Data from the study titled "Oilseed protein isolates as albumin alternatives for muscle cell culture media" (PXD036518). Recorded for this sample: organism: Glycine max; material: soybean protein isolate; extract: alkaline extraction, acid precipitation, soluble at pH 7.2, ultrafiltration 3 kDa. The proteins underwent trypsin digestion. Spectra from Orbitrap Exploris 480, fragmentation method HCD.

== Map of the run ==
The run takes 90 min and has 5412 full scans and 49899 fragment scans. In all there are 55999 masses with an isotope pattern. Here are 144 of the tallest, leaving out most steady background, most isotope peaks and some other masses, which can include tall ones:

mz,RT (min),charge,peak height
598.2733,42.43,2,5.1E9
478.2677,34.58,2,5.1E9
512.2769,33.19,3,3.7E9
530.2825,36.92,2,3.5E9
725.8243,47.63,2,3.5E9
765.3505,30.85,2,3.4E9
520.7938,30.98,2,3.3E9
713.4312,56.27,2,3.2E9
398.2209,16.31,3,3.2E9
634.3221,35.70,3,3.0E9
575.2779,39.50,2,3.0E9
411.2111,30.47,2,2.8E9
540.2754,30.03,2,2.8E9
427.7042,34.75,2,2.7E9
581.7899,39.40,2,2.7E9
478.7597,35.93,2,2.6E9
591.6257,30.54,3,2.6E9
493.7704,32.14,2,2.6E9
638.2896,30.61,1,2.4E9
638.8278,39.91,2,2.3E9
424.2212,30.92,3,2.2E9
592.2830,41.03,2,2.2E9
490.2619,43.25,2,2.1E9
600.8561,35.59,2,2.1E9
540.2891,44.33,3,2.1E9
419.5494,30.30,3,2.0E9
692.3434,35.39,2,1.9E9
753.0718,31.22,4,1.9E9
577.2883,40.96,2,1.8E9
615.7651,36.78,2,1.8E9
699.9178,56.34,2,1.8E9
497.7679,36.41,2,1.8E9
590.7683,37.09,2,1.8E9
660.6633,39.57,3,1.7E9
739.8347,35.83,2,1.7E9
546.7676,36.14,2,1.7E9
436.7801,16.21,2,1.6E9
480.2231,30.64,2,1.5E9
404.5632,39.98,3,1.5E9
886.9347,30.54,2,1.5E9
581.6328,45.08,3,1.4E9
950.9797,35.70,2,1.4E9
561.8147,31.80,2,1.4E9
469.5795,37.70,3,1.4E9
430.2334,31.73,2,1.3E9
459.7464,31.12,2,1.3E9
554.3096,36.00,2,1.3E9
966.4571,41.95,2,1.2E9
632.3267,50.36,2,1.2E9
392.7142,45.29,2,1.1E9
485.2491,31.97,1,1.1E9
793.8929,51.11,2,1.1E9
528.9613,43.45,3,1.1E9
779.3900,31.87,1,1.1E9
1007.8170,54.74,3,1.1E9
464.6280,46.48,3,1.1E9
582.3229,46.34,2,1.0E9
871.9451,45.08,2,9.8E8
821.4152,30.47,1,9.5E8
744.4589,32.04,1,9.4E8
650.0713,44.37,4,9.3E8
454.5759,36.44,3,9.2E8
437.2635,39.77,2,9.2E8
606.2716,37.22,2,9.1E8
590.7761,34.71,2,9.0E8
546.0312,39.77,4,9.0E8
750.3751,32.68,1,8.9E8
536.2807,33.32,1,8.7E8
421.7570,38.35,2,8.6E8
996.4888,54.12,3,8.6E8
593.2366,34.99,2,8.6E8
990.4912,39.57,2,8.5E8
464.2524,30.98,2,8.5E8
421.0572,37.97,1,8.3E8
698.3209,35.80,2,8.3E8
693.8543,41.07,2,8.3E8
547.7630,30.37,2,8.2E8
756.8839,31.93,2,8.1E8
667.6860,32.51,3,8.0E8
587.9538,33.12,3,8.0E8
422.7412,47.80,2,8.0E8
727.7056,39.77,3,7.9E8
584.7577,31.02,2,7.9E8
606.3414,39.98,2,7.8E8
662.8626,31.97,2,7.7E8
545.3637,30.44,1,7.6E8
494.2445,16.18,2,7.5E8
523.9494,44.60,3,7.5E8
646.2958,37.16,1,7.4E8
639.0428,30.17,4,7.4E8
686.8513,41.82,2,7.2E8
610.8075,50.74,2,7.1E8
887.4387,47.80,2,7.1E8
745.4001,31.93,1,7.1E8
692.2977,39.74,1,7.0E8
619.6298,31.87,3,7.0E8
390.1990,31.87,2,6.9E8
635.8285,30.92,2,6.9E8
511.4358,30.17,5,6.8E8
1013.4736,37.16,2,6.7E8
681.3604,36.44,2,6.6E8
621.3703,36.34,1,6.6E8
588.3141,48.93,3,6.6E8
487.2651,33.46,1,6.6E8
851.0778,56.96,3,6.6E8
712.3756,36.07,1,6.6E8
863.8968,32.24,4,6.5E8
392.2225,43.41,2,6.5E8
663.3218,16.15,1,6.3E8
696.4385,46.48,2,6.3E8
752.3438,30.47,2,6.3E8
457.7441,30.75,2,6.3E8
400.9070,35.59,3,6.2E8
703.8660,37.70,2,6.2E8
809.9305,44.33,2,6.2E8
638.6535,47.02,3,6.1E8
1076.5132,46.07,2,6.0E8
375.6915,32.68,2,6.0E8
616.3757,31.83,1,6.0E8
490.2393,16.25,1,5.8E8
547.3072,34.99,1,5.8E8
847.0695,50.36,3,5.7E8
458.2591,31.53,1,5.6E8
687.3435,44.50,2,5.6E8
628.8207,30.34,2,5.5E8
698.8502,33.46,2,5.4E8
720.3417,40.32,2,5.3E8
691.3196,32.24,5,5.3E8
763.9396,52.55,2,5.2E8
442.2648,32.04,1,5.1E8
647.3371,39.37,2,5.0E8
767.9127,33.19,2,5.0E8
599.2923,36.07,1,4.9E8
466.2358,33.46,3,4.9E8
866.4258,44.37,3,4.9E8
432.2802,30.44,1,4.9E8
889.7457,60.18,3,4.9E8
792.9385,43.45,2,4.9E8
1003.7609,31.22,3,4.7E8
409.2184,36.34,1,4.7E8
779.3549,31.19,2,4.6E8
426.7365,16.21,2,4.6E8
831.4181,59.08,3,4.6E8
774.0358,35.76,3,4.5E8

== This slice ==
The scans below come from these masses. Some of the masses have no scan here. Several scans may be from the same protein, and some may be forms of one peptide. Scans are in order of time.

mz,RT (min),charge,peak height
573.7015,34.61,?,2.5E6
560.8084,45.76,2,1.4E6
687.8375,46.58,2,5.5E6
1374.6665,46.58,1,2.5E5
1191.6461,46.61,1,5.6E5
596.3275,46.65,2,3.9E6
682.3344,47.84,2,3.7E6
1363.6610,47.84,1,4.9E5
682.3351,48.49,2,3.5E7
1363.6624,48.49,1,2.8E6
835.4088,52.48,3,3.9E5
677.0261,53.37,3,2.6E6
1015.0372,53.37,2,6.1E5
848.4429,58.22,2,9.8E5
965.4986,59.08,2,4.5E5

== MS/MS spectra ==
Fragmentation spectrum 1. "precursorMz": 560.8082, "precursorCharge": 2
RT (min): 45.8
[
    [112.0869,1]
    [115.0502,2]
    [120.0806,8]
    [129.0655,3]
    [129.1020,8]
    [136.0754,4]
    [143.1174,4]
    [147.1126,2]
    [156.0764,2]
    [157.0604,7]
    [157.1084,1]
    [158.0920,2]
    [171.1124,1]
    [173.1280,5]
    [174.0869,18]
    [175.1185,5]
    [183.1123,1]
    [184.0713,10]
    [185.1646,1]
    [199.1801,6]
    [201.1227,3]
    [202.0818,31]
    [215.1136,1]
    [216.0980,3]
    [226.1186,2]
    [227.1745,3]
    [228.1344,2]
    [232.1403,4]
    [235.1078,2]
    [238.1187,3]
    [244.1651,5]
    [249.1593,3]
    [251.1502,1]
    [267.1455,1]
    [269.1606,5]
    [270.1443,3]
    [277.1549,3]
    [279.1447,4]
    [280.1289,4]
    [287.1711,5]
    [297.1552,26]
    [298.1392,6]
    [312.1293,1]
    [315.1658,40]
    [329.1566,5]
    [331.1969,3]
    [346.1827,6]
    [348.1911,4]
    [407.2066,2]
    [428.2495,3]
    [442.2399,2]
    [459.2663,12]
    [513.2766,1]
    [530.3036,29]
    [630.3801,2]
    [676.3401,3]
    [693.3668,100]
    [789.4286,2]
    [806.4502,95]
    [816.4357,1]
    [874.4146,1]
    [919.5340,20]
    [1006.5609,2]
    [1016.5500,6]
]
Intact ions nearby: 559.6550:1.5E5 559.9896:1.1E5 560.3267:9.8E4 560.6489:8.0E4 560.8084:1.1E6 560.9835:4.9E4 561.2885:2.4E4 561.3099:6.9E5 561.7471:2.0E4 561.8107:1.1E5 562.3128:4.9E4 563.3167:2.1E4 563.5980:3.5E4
Matched peaks: {"175.12": "y1", "232.14": "y2", "346.18": "y3", "459.27": "y4", "530.30": "y5", "693.37": "y6", "806.45": "y7", "919.53": "y8", "1006.56": "y9", "202.08": "b2", "315.17": "b3", "428.25": "b4", "157.11": "y1-H2O", "158.09": "y1-NH3", "215.11": "y2-NH3", "329.16": "y3-NH3", "442.24": "y4-NH3", "513.28": "y5-NH3", "676.34": "y6-NH3", "789.43": "y7-NH3", "184.07": "b2-H2O", "297.16": "b3-H2O", "298.14": "b3-NH3", "174.09": "a2", "287.17": "a3", "173.13": "SI-CO internal", "183.11": "SI-H2O internal", "199.18": "II-CO internal", "201.12": "SI internal", "227.17": "II internal", "228.13": "LN internal", "235.11": "YA internal", "249.16": "IY-CO internal", "277.15": "IY internal", "348.19": "IYA internal", "112.09": "imm(R-NH3)", "136.08": "imm(Y)"}
Best match: NSIIYALNGR (very high, 99%)
From: Glycinin G1 (GY1, P04776) (or a close relative)

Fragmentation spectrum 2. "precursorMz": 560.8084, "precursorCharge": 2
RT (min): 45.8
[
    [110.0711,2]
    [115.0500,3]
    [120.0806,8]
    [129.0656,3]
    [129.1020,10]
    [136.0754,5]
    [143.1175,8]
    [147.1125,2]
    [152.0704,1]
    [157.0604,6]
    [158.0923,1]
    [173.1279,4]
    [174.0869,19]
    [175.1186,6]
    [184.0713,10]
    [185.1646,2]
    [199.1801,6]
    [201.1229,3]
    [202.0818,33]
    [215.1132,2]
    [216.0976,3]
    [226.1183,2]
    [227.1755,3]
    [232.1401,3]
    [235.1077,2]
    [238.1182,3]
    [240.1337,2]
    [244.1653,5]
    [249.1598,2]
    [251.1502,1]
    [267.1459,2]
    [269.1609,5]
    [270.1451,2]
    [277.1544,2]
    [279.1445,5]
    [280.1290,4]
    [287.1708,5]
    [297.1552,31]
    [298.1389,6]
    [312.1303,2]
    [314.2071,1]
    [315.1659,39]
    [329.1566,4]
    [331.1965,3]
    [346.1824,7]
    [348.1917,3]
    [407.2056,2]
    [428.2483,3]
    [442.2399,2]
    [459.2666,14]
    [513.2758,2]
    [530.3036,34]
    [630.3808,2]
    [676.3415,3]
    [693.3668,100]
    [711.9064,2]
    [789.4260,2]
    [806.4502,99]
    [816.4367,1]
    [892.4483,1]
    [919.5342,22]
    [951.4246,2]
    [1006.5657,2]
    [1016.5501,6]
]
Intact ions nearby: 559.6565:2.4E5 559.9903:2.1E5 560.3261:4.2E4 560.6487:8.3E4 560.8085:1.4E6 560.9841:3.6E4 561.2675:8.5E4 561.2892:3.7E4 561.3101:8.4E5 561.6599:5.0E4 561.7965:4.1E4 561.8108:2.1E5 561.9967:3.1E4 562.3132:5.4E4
Same precursor as scan 1 and at about the same time. Recurring here: scan 1's y2, y3, y4, y5, y6, y7, y8 and y9.
Matched peaks: {"175.12": "y1", "232.14": "y2", "346.18": "y3", "459.27": "y4", "530.30": "y5", "693.37": "y6", "806.45": "y7", "919.53": "y8", "1006.57": "y9", "202.08": "b2", "315.17": "b3", "428.25": "b4", "158.09": "y1-NH3", "215.11": "y2-NH3", "329.16": "y3-NH3", "442.24": "y4-NH3", "513.28": "y5-NH3", "676.34": "y6-NH3", "789.43": "y7-NH3", "184.07": "b2-H2O", "297.16": "b3-H2O", "298.14": "b3-NH3", "174.09": "a2", "287.17": "a3", "173.13": "SI-CO internal", "199.18": "II-CO internal", "201.12": "SI internal", "227.18": "II internal", "235.11": "YA internal", "249.16": "IY-CO internal", "277.15": "IY internal", "314.21": "SII internal", "348.19": "IYA internal", "136.08": "imm(Y)"}
Best match: NSIIYALNGR (very high, 99%)
From: Glycinin G1 (GY1, P04776) (or a close relative)

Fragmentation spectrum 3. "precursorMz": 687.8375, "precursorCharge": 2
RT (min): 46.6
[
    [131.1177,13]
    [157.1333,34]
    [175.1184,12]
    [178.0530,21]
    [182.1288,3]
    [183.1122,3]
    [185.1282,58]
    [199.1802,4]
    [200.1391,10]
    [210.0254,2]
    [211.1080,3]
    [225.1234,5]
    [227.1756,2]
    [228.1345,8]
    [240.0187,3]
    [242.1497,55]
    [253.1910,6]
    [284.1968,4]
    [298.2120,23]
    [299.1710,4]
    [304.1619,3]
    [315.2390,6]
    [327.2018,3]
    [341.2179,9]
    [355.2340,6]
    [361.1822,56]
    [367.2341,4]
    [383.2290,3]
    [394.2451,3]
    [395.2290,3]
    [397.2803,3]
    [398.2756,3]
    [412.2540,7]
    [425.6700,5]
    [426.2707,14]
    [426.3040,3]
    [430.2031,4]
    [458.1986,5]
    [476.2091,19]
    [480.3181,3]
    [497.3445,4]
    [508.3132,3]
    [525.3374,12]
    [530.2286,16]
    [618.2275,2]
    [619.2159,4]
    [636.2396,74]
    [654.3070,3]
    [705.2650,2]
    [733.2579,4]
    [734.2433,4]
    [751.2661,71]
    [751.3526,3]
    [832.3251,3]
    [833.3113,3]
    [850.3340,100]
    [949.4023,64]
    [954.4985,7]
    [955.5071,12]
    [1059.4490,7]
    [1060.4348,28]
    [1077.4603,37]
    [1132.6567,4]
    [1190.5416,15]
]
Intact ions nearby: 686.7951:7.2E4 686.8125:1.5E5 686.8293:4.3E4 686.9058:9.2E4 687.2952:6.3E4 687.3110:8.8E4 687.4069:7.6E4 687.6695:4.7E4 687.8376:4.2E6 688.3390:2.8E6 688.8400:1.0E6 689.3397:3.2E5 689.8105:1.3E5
Matched peaks: {"175.12": "y1", "304.16": "y2", "361.18": "y3", "476.21": "y4", "636.24": "y5", "751.27": "y6", "850.33": "y7", "425.67": "y7++", "949.40": "y8", "1077.46": "y9", "1190.54": "y10", "185.13": "b2", "298.21": "b3", "426.27": "b4", "525.34": "b5", "458.20": "y4-H2O", "618.23": "y5-H2O", "619.22": "y5-NH3", "733.26": "y6-H2O", "734.24": "y6-NH3", "832.33": "y7-H2O", "833.31": "y7-NH3", "1059.45": "y9-H2O", "1060.43": "y9-NH3", "530.23": "y9-H2O++", "508.31": "b5-NH3", "157.13": "a2", "398.28": "a4", "497.34": "a5", "199.18": "LI-CO internal", "200.14": "QV-CO internal", "227.18": "LI internal", "228.13": "QV internal", "242.15": "IQ internal", "327.20": "QVV internal", "341.22": "IQV internal", "355.23": "LIQ internal"}
Best match: ALIQVVN(deam)C(cam)N(deam)GER (very high, 99%)
From: Glycinin G1 (GY1, P04776)

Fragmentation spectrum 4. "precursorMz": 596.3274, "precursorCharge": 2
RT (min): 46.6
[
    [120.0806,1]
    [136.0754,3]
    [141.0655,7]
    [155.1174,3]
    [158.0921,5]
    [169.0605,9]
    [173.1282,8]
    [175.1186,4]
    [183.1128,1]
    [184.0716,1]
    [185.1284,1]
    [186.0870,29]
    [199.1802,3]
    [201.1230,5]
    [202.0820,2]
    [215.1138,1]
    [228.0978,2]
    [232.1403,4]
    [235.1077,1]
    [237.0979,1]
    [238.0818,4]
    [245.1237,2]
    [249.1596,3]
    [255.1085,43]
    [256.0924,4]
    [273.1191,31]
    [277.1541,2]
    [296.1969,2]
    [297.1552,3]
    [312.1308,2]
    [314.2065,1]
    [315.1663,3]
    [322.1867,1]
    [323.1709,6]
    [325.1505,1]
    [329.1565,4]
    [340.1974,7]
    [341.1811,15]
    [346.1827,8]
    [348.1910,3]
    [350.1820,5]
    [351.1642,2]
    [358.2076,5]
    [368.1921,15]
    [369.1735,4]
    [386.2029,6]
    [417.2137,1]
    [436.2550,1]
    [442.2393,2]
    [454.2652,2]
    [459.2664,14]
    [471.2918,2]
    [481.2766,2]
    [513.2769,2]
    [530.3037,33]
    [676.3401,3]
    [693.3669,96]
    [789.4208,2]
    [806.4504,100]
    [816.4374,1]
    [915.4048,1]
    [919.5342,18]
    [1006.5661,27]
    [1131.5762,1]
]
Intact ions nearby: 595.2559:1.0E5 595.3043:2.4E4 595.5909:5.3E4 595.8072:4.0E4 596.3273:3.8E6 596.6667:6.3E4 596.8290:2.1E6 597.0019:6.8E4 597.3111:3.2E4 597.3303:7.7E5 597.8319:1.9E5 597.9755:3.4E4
Relative to scan 2, the neutral mass is about 71.04 Da heavier. Recurring here: that scan's y2, y3, y4, y5, y6, y7, y8 and y9. Moved by the same mass: scan 2's b2 to 273.12 (b3 here), b3 to 386.20 (b4 here).
Matched peaks: {"175.12": "y1", "232.14": "y2", "346.18": "y3", "459.27": "y4", "530.30": "y5", "693.37": "y6", "806.45": "y7", "919.53": "y8", "1006.57": "y9", "186.09": "b2", "273.12": "b3", "386.20": "b4", "215.11": "y2-NH3", "329.16": "y3-NH3", "442.24": "y4-NH3", "513.28": "y5-NH3", "676.34": "y6-NH3", "789.42": "y7-NH3", "169.06": "b2-NH3", "255.11": "b3-H2O", "256.09": "b3-NH3", "368.19": "b4-H2O", "369.17": "b4-NH3", "481.28": "b5-H2O", "158.09": "a2", "245.12": "a3", "358.21": "a4", "173.13": "SI-CO internal", "183.11": "SI-H2O internal", "184.07": "NS-H2O internal", "185.13": "AL internal", "201.12": "SI internal", "202.08": "NS internal", "235.11": "YA internal", "249.16": "IY-CO internal", "277.15": "IY internal", "296.20": "SII-H2O internal", "297.16": "NSI-H2O internal", "314.21": "SII internal", "315.17": "NSI internal", "348.19": "IYA internal", "136.08": "imm(Y)"}
Best match: ANSIIYALNGR (very high, 99%)
From: Glycinin G1 (GY1, P04776) (or a close relative)

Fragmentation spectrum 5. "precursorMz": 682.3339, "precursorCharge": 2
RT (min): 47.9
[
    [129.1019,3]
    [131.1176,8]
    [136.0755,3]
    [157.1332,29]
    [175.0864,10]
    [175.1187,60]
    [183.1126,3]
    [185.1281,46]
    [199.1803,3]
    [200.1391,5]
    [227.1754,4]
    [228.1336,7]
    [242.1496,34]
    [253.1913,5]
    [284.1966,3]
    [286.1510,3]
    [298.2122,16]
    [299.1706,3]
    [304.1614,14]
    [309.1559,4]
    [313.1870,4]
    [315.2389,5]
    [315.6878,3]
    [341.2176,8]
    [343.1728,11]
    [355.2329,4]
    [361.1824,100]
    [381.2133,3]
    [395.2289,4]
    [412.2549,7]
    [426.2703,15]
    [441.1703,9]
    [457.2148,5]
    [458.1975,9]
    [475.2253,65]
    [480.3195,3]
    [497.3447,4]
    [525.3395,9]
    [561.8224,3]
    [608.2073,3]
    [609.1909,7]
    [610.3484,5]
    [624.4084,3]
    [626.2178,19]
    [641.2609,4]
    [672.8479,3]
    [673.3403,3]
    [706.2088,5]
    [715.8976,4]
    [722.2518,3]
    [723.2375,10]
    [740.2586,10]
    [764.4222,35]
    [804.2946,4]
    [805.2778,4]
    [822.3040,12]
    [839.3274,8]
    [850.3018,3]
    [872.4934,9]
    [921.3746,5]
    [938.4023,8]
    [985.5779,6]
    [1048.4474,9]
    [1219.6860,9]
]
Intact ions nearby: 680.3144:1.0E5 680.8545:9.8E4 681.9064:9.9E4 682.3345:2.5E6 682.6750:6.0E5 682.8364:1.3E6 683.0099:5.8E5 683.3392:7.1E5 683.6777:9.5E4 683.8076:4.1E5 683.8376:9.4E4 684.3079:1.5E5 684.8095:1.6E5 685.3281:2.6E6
Relative to scan 3, the neutral mass is about 11.01 Da lighter. Shared peaks include that scan's b2, b3, b4, b5, y1, y2 and y3. Shifted by that mass: that scan's y6 to 740.26, y7 to 839.33, y8 to 938.40.
Matched peaks: {"175.12": "y1", "304.16": "y2", "361.18": "y3", "475.23": "y4", "626.22": "y5", "740.26": "y6", "839.33": "y7", "938.40": "y8", "185.13": "b2", "298.21": "b3", "426.27": "b4", "525.34": "b5", "624.41": "b6", "286.15": "y2-H2O", "343.17": "y3-H2O", "457.21": "y4-H2O", "458.20": "y4-NH3", "608.21": "y5-H2O", "609.19": "y5-NH3", "722.25": "y6-H2O", "723.24": "y6-NH3", "822.30": "y7-NH3", "921.37": "y8-NH3", "1048.45": "y9-H2O", "157.13": "a2", "497.34": "a5", "199.18": "LI-CO internal", "200.14": "QV-CO internal", "227.18": "LI internal", "228.13": "QV internal", "242.15": "IQ internal", "313.19": "VVN internal", "341.22": "IQV internal", "355.23": "LIQ internal"}
Best match: ALIQVVNC(triox)NGER (high, 90%)
From: Glycinin G1 (GY1, P04776)

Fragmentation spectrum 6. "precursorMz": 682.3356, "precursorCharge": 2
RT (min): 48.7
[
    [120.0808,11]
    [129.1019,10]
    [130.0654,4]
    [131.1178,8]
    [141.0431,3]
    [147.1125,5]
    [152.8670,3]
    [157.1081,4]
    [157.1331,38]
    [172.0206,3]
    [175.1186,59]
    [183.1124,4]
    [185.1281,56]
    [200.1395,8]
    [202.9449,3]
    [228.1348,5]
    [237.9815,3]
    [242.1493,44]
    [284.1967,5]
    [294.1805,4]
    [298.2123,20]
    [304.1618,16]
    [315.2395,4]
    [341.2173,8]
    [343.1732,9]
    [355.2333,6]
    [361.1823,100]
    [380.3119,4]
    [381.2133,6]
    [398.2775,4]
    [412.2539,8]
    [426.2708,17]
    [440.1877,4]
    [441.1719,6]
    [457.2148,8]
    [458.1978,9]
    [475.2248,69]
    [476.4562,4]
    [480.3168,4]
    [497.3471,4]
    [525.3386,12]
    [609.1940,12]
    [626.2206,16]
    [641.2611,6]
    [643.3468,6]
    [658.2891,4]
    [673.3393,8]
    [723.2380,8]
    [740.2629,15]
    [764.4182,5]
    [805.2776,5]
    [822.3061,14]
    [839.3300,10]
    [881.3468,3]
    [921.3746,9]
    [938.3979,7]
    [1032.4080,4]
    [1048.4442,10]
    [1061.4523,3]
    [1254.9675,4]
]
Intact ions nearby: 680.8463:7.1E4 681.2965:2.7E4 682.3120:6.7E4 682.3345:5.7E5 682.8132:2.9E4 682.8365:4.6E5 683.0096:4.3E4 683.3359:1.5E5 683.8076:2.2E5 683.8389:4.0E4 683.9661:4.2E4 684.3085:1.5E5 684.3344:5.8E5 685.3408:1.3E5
The same precursor as scan 5. The peaks in common include that scan's y1, y2, y3, y4, y5, y6, y7 and y8.
Matched peaks: {"175.12": "y1", "304.16": "y2", "361.18": "y3", "475.22": "y4", "626.22": "y5", "740.26": "y6", "839.33": "y7", "938.40": "y8", "185.13": "b2", "298.21": "b3", "426.27": "b4", "525.34": "b5", "157.11": "y1-H2O", "343.17": "y3-H2O", "457.21": "y4-H2O", "458.20": "y4-NH3", "609.19": "y5-NH3", "723.24": "y6-NH3", "822.31": "y7-NH3", "921.37": "y8-NH3", "1048.44": "y9-H2O", "157.13": "a2", "398.28": "a4", "497.35": "a5", "200.14": "QV-CO internal", "228.13": "QV internal", "242.15": "IQ internal", "341.22": "IQV internal", "355.23": "LIQ internal"}
Best match: ALIQVVNC(triox)NGER (high, 90%)
From: Glycinin G1 (GY1, P04776)

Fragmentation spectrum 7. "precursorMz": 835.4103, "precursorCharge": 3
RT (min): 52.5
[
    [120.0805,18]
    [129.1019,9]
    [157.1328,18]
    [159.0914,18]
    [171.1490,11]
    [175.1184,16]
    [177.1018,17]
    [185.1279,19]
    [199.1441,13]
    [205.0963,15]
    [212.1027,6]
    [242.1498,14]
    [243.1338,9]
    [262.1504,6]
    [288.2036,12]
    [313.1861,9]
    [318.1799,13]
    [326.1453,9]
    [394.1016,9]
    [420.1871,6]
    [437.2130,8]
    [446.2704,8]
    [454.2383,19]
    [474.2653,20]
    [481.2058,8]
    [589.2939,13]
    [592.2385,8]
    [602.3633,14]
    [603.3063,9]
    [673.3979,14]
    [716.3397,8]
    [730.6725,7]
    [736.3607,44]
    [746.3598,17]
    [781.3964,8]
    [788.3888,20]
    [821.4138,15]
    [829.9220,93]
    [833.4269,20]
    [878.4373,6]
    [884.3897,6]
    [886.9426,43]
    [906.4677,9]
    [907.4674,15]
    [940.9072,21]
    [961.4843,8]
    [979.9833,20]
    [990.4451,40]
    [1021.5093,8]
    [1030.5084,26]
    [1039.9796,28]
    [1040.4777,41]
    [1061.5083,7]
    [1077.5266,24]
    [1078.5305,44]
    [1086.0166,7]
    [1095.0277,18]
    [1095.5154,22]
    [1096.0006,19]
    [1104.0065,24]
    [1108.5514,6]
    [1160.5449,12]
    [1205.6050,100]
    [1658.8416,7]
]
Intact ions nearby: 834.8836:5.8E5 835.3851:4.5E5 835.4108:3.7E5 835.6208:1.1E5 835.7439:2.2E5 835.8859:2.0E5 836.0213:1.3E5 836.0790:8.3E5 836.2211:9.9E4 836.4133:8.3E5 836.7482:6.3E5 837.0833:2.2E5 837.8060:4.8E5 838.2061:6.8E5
Against scan 3, the neutral mass is about 1129.55 Da heavier. Recurring here: that scan's b2 and y1. Shifted by that mass, divided by the ion's charge: that scan's y7++ to 990.45 (y17++ here).
Matched peaks: {"175.12": "y1", "788.39": "y7", "746.36": "y13++", "940.91": "y16++", "990.45": "y17++", "1039.98": "y18++", "1104.01": "y19++", "1160.54": "y20++", "185.13": "b2", "157.13": "a2", "313.19": "VVN internal", "120.08": "imm(F)", "1040.48": "y18++ M+1"}
Best match: ALIQVVNC(cam)N(deam)GERVFDGELQEGR (moderate, 75%); ALIQVVN(deam)C(cam)NGERVFDGELQEGR (very low, 10%)
From: Glycinin G1 (GY1, P04776)

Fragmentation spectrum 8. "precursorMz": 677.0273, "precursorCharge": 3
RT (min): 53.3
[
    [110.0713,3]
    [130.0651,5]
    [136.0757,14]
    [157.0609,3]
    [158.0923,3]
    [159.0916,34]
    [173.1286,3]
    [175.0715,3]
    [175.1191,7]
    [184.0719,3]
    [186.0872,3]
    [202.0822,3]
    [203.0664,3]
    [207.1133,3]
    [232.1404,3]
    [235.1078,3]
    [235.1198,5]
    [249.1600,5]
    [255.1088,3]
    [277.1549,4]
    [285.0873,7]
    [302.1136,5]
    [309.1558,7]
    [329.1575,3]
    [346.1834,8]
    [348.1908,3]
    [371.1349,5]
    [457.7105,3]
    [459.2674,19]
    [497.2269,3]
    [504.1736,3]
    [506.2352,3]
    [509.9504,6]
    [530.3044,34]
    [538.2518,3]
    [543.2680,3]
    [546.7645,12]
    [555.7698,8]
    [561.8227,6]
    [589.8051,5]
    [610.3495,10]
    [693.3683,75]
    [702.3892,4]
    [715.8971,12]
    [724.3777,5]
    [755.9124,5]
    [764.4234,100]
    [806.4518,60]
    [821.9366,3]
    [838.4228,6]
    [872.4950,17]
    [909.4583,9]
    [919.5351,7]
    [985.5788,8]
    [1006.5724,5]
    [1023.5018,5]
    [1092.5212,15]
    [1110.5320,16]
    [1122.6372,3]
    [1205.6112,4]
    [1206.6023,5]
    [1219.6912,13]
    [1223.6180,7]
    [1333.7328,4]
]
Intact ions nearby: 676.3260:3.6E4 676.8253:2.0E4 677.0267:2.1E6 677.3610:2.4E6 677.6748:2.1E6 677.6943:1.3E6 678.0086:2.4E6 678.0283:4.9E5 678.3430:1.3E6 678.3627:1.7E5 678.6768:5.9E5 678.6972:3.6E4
Compared with scan 4, this peptide measures about 837.42 Da heavier. Recurring here: scan 4's y2, y3, y4, y5, y6, y7, y8 and y9. Moved by the same mass: that scan's b2 to 1023.50 (b9 here), b3 to 1110.53 (b10 here), b4 to 1223.62 (b11 here).
Matched peaks: {"175.12": "y1", "232.14": "y2", "346.18": "y3", "459.27": "y4", "530.30": "y5", "693.37": "y6", "806.45": "y7", "919.54": "y8", "1006.57": "y9", "724.38": "b6", "838.42": "b7", "909.46": "b8", "1023.50": "b9", "1110.53": "b10", "555.77": "b10++", "1223.62": "b11", "158.09": "y1-NH3", "329.16": "y3-NH3", "1092.52": "b10-H2O", "546.76": "b10-H2O++", "1205.61": "b11-H2O", "184.07": "NS-H2O internal", "186.09": "NA internal", "202.08": "NS internal", "207.11": "YA-CO internal", "235.11": "YA internal", "235.12": "PH internal", "249.16": "IY-CO internal", "277.15": "IY internal", "348.19": "IYA internal", "110.07": "imm(H)", "136.08": "imm(Y)"}
Best match: VPHYNLNANSIIYALNGR (very high, 99%)
From: Glycinin G1 (GY1, P04776) (or a close relative)

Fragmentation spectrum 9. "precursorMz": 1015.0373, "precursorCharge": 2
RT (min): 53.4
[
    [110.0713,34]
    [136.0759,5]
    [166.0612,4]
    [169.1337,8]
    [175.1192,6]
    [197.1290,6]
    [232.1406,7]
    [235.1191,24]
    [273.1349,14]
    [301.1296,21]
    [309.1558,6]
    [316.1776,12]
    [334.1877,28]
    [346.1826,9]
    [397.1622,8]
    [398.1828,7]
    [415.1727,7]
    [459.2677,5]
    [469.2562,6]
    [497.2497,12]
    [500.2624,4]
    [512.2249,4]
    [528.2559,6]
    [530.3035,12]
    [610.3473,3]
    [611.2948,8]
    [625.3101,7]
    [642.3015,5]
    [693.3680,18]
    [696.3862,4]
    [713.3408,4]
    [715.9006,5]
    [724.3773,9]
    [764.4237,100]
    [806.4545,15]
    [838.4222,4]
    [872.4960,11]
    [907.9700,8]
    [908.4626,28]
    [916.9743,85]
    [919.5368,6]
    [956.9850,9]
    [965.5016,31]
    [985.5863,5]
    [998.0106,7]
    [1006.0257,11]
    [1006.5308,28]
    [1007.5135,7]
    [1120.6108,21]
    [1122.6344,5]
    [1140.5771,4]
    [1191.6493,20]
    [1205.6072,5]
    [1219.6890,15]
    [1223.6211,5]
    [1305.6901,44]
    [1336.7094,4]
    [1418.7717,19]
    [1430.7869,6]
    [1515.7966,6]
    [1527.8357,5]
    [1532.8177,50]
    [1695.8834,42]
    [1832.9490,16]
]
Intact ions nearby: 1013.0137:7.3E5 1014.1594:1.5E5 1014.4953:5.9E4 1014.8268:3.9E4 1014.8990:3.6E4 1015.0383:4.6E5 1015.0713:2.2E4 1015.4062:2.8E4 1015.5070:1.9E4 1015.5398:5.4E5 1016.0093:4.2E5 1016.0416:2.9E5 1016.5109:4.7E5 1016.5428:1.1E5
The same neutral mass as scan 8, at another charge and at about the same time. The peaks in common include that scan's y1, y2, y3, y4, y5, y6, y7 and y8.
Matched peaks: {"175.12": "y1", "232.14": "y2", "346.18": "y3", "459.27": "y4", "530.30": "y5", "693.37": "y6", "806.45": "y7", "919.54": "y8", "1120.61": "y10", "1191.65": "y11", "1305.69": "y12", "1418.77": "y13", "1532.82": "y14", "1695.88": "y15", "1832.95": "y16", "916.97": "y16++", "965.50": "y17++", "197.13": "b2", "334.19": "b3", "497.25": "b4", "611.29": "b5", "724.38": "b6", "838.42": "b7", "1223.62": "b11", "1336.71": "b12", "1515.80": "y14-NH3", "907.97": "y16-H2O++", "908.46": "y16-NH3++", "956.99": "y17-NH3++", "316.18": "b3-H2O", "1205.61": "b11-H2O", "169.13": "a2", "469.26": "a4", "696.39": "a6", "1006.03": "prec-H2O++", "1006.53": "prec-NH3++", "235.12": "PH internal", "273.13": "HY-CO internal", "301.13": "HY internal", "398.18": "PHY internal", "415.17": "HYN internal", "512.22": "PHYN internal", "528.26": "HYNL internal", "625.31": "PHYNL internal", "110.07": "imm(H)", "136.08": "imm(Y)"}
Best match: VPHYNLNANSIIYALNGR (very high, 99%)
From: Glycinin G1 (GY1, P04776) (or a close relative)

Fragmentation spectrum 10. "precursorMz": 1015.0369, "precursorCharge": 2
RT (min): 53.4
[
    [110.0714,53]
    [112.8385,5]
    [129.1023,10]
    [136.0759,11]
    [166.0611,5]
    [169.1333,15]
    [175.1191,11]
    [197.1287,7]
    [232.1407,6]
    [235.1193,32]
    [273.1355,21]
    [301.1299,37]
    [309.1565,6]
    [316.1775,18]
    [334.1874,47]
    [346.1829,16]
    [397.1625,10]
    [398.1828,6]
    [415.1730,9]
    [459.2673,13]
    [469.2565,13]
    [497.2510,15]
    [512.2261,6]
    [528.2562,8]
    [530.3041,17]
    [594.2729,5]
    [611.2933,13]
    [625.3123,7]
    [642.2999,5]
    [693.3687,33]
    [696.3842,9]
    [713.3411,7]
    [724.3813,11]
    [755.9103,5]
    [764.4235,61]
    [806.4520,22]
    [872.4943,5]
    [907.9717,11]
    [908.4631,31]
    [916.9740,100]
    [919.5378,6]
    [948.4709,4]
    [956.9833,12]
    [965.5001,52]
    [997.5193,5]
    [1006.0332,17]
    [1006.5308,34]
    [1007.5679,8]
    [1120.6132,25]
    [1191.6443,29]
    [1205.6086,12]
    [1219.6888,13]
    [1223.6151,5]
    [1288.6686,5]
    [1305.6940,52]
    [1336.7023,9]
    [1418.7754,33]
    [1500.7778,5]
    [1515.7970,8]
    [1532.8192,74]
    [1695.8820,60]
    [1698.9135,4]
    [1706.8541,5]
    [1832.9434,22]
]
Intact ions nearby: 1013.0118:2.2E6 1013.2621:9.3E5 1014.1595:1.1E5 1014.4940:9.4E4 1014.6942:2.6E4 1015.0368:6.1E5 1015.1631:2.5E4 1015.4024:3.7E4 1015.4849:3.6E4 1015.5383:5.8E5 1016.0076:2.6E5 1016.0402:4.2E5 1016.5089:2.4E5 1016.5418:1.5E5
Same precursor as scan 9 and at about the same time. Shared peaks include that scan's y11, y12, y13, y14, y15, y16, y16++ and y17++.
Matched peaks: {"175.12": "y1", "232.14": "y2", "346.18": "y3", "459.27": "y4", "530.30": "y5", "693.37": "y6", "806.45": "y7", "919.54": "y8", "1120.61": "y10", "1191.64": "y11", "1305.69": "y12", "1418.78": "y13", "1532.82": "y14", "1695.88": "y15", "1832.94": "y16", "916.97": "y16++", "965.50": "y17++", "197.13": "b2", "334.19": "b3", "497.25": "b4", "611.29": "b5", "724.38": "b6", "1223.62": "b11", "1336.70": "b12", "1288.67": "y12-NH3", "1515.80": "y14-NH3", "907.97": "y16-H2O++", "908.46": "y16-NH3++", "956.98": "y17-NH3++", "316.18": "b3-H2O", "594.27": "b5-NH3", "1205.61": "b11-H2O", "169.13": "a2", "469.26": "a4", "696.38": "a6", "1006.03": "prec-H2O++", "1006.53": "prec-NH3++", "235.12": "PH internal", "273.14": "HY-CO internal", "301.13": "HY internal", "398.18": "PHY internal", "415.17": "HYN internal", "512.23": "PHYN internal", "528.26": "HYNL internal", "625.31": "PHYNL internal", "110.07": "imm(H)", "136.08": "imm(Y)"}
Best match: VPHYNLNANSIIYALNGR (very high, 99%)
From: Glycinin G1 (GY1, P04776) (or a close relative)

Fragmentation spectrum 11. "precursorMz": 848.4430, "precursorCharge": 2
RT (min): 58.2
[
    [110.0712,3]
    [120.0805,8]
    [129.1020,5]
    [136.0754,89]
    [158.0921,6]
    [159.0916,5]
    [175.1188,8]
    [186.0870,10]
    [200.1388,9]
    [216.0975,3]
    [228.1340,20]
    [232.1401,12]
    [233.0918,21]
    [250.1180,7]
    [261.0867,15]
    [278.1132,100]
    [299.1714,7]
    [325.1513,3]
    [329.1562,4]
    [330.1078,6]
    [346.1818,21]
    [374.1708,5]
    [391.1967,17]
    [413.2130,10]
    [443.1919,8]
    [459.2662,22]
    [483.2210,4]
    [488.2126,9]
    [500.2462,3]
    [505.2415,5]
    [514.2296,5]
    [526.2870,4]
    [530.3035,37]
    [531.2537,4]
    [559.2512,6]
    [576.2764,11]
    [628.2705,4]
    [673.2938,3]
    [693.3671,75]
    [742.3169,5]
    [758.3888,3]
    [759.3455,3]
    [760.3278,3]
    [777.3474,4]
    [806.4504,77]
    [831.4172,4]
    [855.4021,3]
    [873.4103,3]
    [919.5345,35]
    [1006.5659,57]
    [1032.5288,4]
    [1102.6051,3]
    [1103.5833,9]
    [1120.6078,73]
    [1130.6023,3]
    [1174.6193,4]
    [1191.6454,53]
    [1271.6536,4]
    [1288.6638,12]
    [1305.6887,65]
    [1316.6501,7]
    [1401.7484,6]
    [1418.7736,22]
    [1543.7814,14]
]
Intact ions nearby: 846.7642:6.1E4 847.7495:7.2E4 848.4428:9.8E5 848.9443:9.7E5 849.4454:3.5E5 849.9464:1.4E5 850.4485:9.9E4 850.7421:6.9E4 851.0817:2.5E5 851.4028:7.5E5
Relative to scan 10, the neutral mass is about 333.19 Da lighter. Recurring here: that scan's y5, y6, y7, y8, y10, y11, y12 and y13. Moved by the same mass: scan 10's b5 to 278.11 (b2 here), b6 to 391.20 (b3 here).
Matched peaks: {"175.12": "y1", "232.14": "y2", "346.18": "y3", "459.27": "y4", "530.30": "y5", "693.37": "y6", "806.45": "y7", "919.53": "y8", "1006.57": "y9", "1120.61": "y10", "1191.65": "y11", "1305.69": "y12", "1418.77": "y13", "278.11": "b2", "391.20": "b3", "505.24": "b4", "576.28": "b5", "777.35": "b7", "158.09": "y1-NH3", "329.16": "y3-NH3", "1102.61": "y10-H2O", "1103.58": "y10-NH3", "1174.62": "y11-NH3", "1288.66": "y12-NH3", "1401.75": "y13-NH3", "261.09": "b2-NH3", "374.17": "b3-NH3", "488.21": "b4-NH3", "559.25": "b5-NH3", "673.29": "b6-NH3", "759.35": "b7-H2O", "760.33": "b7-NH3", "873.41": "b8-NH3", "250.12": "a2", "186.09": "NA internal", "200.14": "NL-CO internal", "228.13": "NL internal", "299.17": "LNA internal", "413.21": "NLNA internal", "136.08": "imm(Y)"}
Best match: YNLNANSIIYALNGR (very high, 99%)
From: Glycinin G1 (GY1, P04776) (or a close relative)

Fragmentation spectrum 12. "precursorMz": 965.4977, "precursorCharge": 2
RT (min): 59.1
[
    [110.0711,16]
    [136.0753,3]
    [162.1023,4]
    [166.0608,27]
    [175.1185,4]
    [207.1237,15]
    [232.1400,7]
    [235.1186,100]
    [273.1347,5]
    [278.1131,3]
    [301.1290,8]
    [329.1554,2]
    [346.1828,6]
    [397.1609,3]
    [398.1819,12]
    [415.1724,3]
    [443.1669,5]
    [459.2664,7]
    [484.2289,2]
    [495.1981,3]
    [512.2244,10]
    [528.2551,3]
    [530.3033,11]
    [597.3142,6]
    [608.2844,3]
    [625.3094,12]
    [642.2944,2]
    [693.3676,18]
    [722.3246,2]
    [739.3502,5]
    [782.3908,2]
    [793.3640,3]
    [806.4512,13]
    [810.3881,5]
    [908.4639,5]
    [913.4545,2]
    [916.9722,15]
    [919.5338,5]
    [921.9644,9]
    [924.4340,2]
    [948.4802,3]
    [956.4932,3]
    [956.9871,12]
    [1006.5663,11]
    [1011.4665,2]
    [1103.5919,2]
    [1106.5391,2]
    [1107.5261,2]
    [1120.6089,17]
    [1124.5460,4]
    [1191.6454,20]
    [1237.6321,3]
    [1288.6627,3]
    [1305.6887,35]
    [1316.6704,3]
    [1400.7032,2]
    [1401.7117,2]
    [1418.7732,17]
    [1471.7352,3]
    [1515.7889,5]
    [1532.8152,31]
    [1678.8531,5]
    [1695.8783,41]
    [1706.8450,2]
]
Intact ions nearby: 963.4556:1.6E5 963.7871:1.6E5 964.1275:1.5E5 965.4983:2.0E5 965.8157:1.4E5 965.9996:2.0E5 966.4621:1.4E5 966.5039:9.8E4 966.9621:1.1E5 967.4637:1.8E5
Relative to scan 10, this peptide measures about 99.08 Da lighter. Recurring here: that scan's y8, y10, y11, y12, y13, y14, y15 and y16++. Moved by the same mass: that scan's b4 to 398.18 (b3 here), b5 to 512.22 (b4 here), b6 to 625.31 (b5 here), b11 to 1124.55 (b10 here), b12 to 1237.63 (b11 here).
Matched peaks: {"175.12": "y1", "232.14": "y2", "346.18": "y3", "459.27": "y4", "530.30": "y5", "693.37": "y6", "806.45": "y7", "919.53": "y8", "1006.57": "y9", "1120.61": "y10", "1191.65": "y11", "1305.69": "y12", "1418.77": "y13", "1532.82": "y14", "1695.88": "y15", "916.97": "y16++", "235.12": "b2", "398.18": "b3", "512.22": "b4", "625.31": "b5", "739.35": "b6", "810.39": "b7", "924.43": "b8", "1011.47": "b9", "1124.55": "b10", "1237.63": "b11", "1400.70": "b12", "1471.74": "b13", "329.16": "y3-NH3", "1103.59": "y10-NH3", "1288.66": "y12-NH3", "1515.79": "y14-NH3", "1678.85": "y15-NH3", "908.46": "y16-NH3++", "495.20": "b4-NH3", "608.28": "b5-NH3", "722.32": "b6-NH3", "793.36": "b7-NH3", "1106.54": "b10-H2O", "1107.53": "b10-NH3", "207.12": "a2", "484.23": "a4", "597.31": "a5", "782.39": "a7", "956.49": "prec-H2O++", "956.99": "prec-NH3++", "273.13": "HY-CO internal", "278.11": "YN internal", "301.13": "HY internal", "415.17": "HYN internal", "528.26": "HYNL internal", "110.07": "imm(H)", "136.08": "imm(Y)", "1401.71": "b12 M+1"}
Best match: PHYNLNANSIIYALNGR (very high, 99%)
From: Glycinin G1 (GY1, P04776) (or a close relative)

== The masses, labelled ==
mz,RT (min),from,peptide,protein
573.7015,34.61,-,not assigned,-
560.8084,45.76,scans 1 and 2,NSIIYALNGR,GY1 (or a close relative)
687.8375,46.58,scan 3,ALIQVVN(deam)C(cam)N(deam)GER,GY1
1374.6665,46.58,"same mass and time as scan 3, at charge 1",ALIQVVN(deam)C(cam)N(deam)GER,GY1
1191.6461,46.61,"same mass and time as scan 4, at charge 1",ANSIIYALNGR,GY1 (or a close relative)
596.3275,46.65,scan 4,ANSIIYALNGR,GY1 (or a close relative)
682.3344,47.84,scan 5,ALIQVVNC(triox)NGER,GY1
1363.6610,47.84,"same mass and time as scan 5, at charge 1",ALIQVVNC(triox)NGER,GY1
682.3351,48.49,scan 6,ALIQVVNC(triox)NGER,GY1
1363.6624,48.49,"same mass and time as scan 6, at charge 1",ALIQVVNC(triox)NGER,GY1
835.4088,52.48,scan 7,ALIQVVNC(cam)N(deam)GERVFDGELQEGR (site uncertain),GY1
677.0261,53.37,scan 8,VPHYNLNANSIIYALNGR,GY1 (or a close relative)
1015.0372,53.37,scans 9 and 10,VPHYNLNANSIIYALNGR,GY1 (or a close relative)
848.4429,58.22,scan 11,YNLNANSIIYALNGR,GY1 (or a close relative)
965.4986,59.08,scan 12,PHYNLNANSIIYALNGR,GY1 (or a close relative)

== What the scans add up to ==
- Scans 1, 2, 3, 4, 5, 6, 7, 8, 9, 10, 11 and 12: 7 peptides of Glycinin G1 (GY1, P04776). These scans cover residues 371-410 of its 495 residues. 5 of the peptides could also come from a close relative.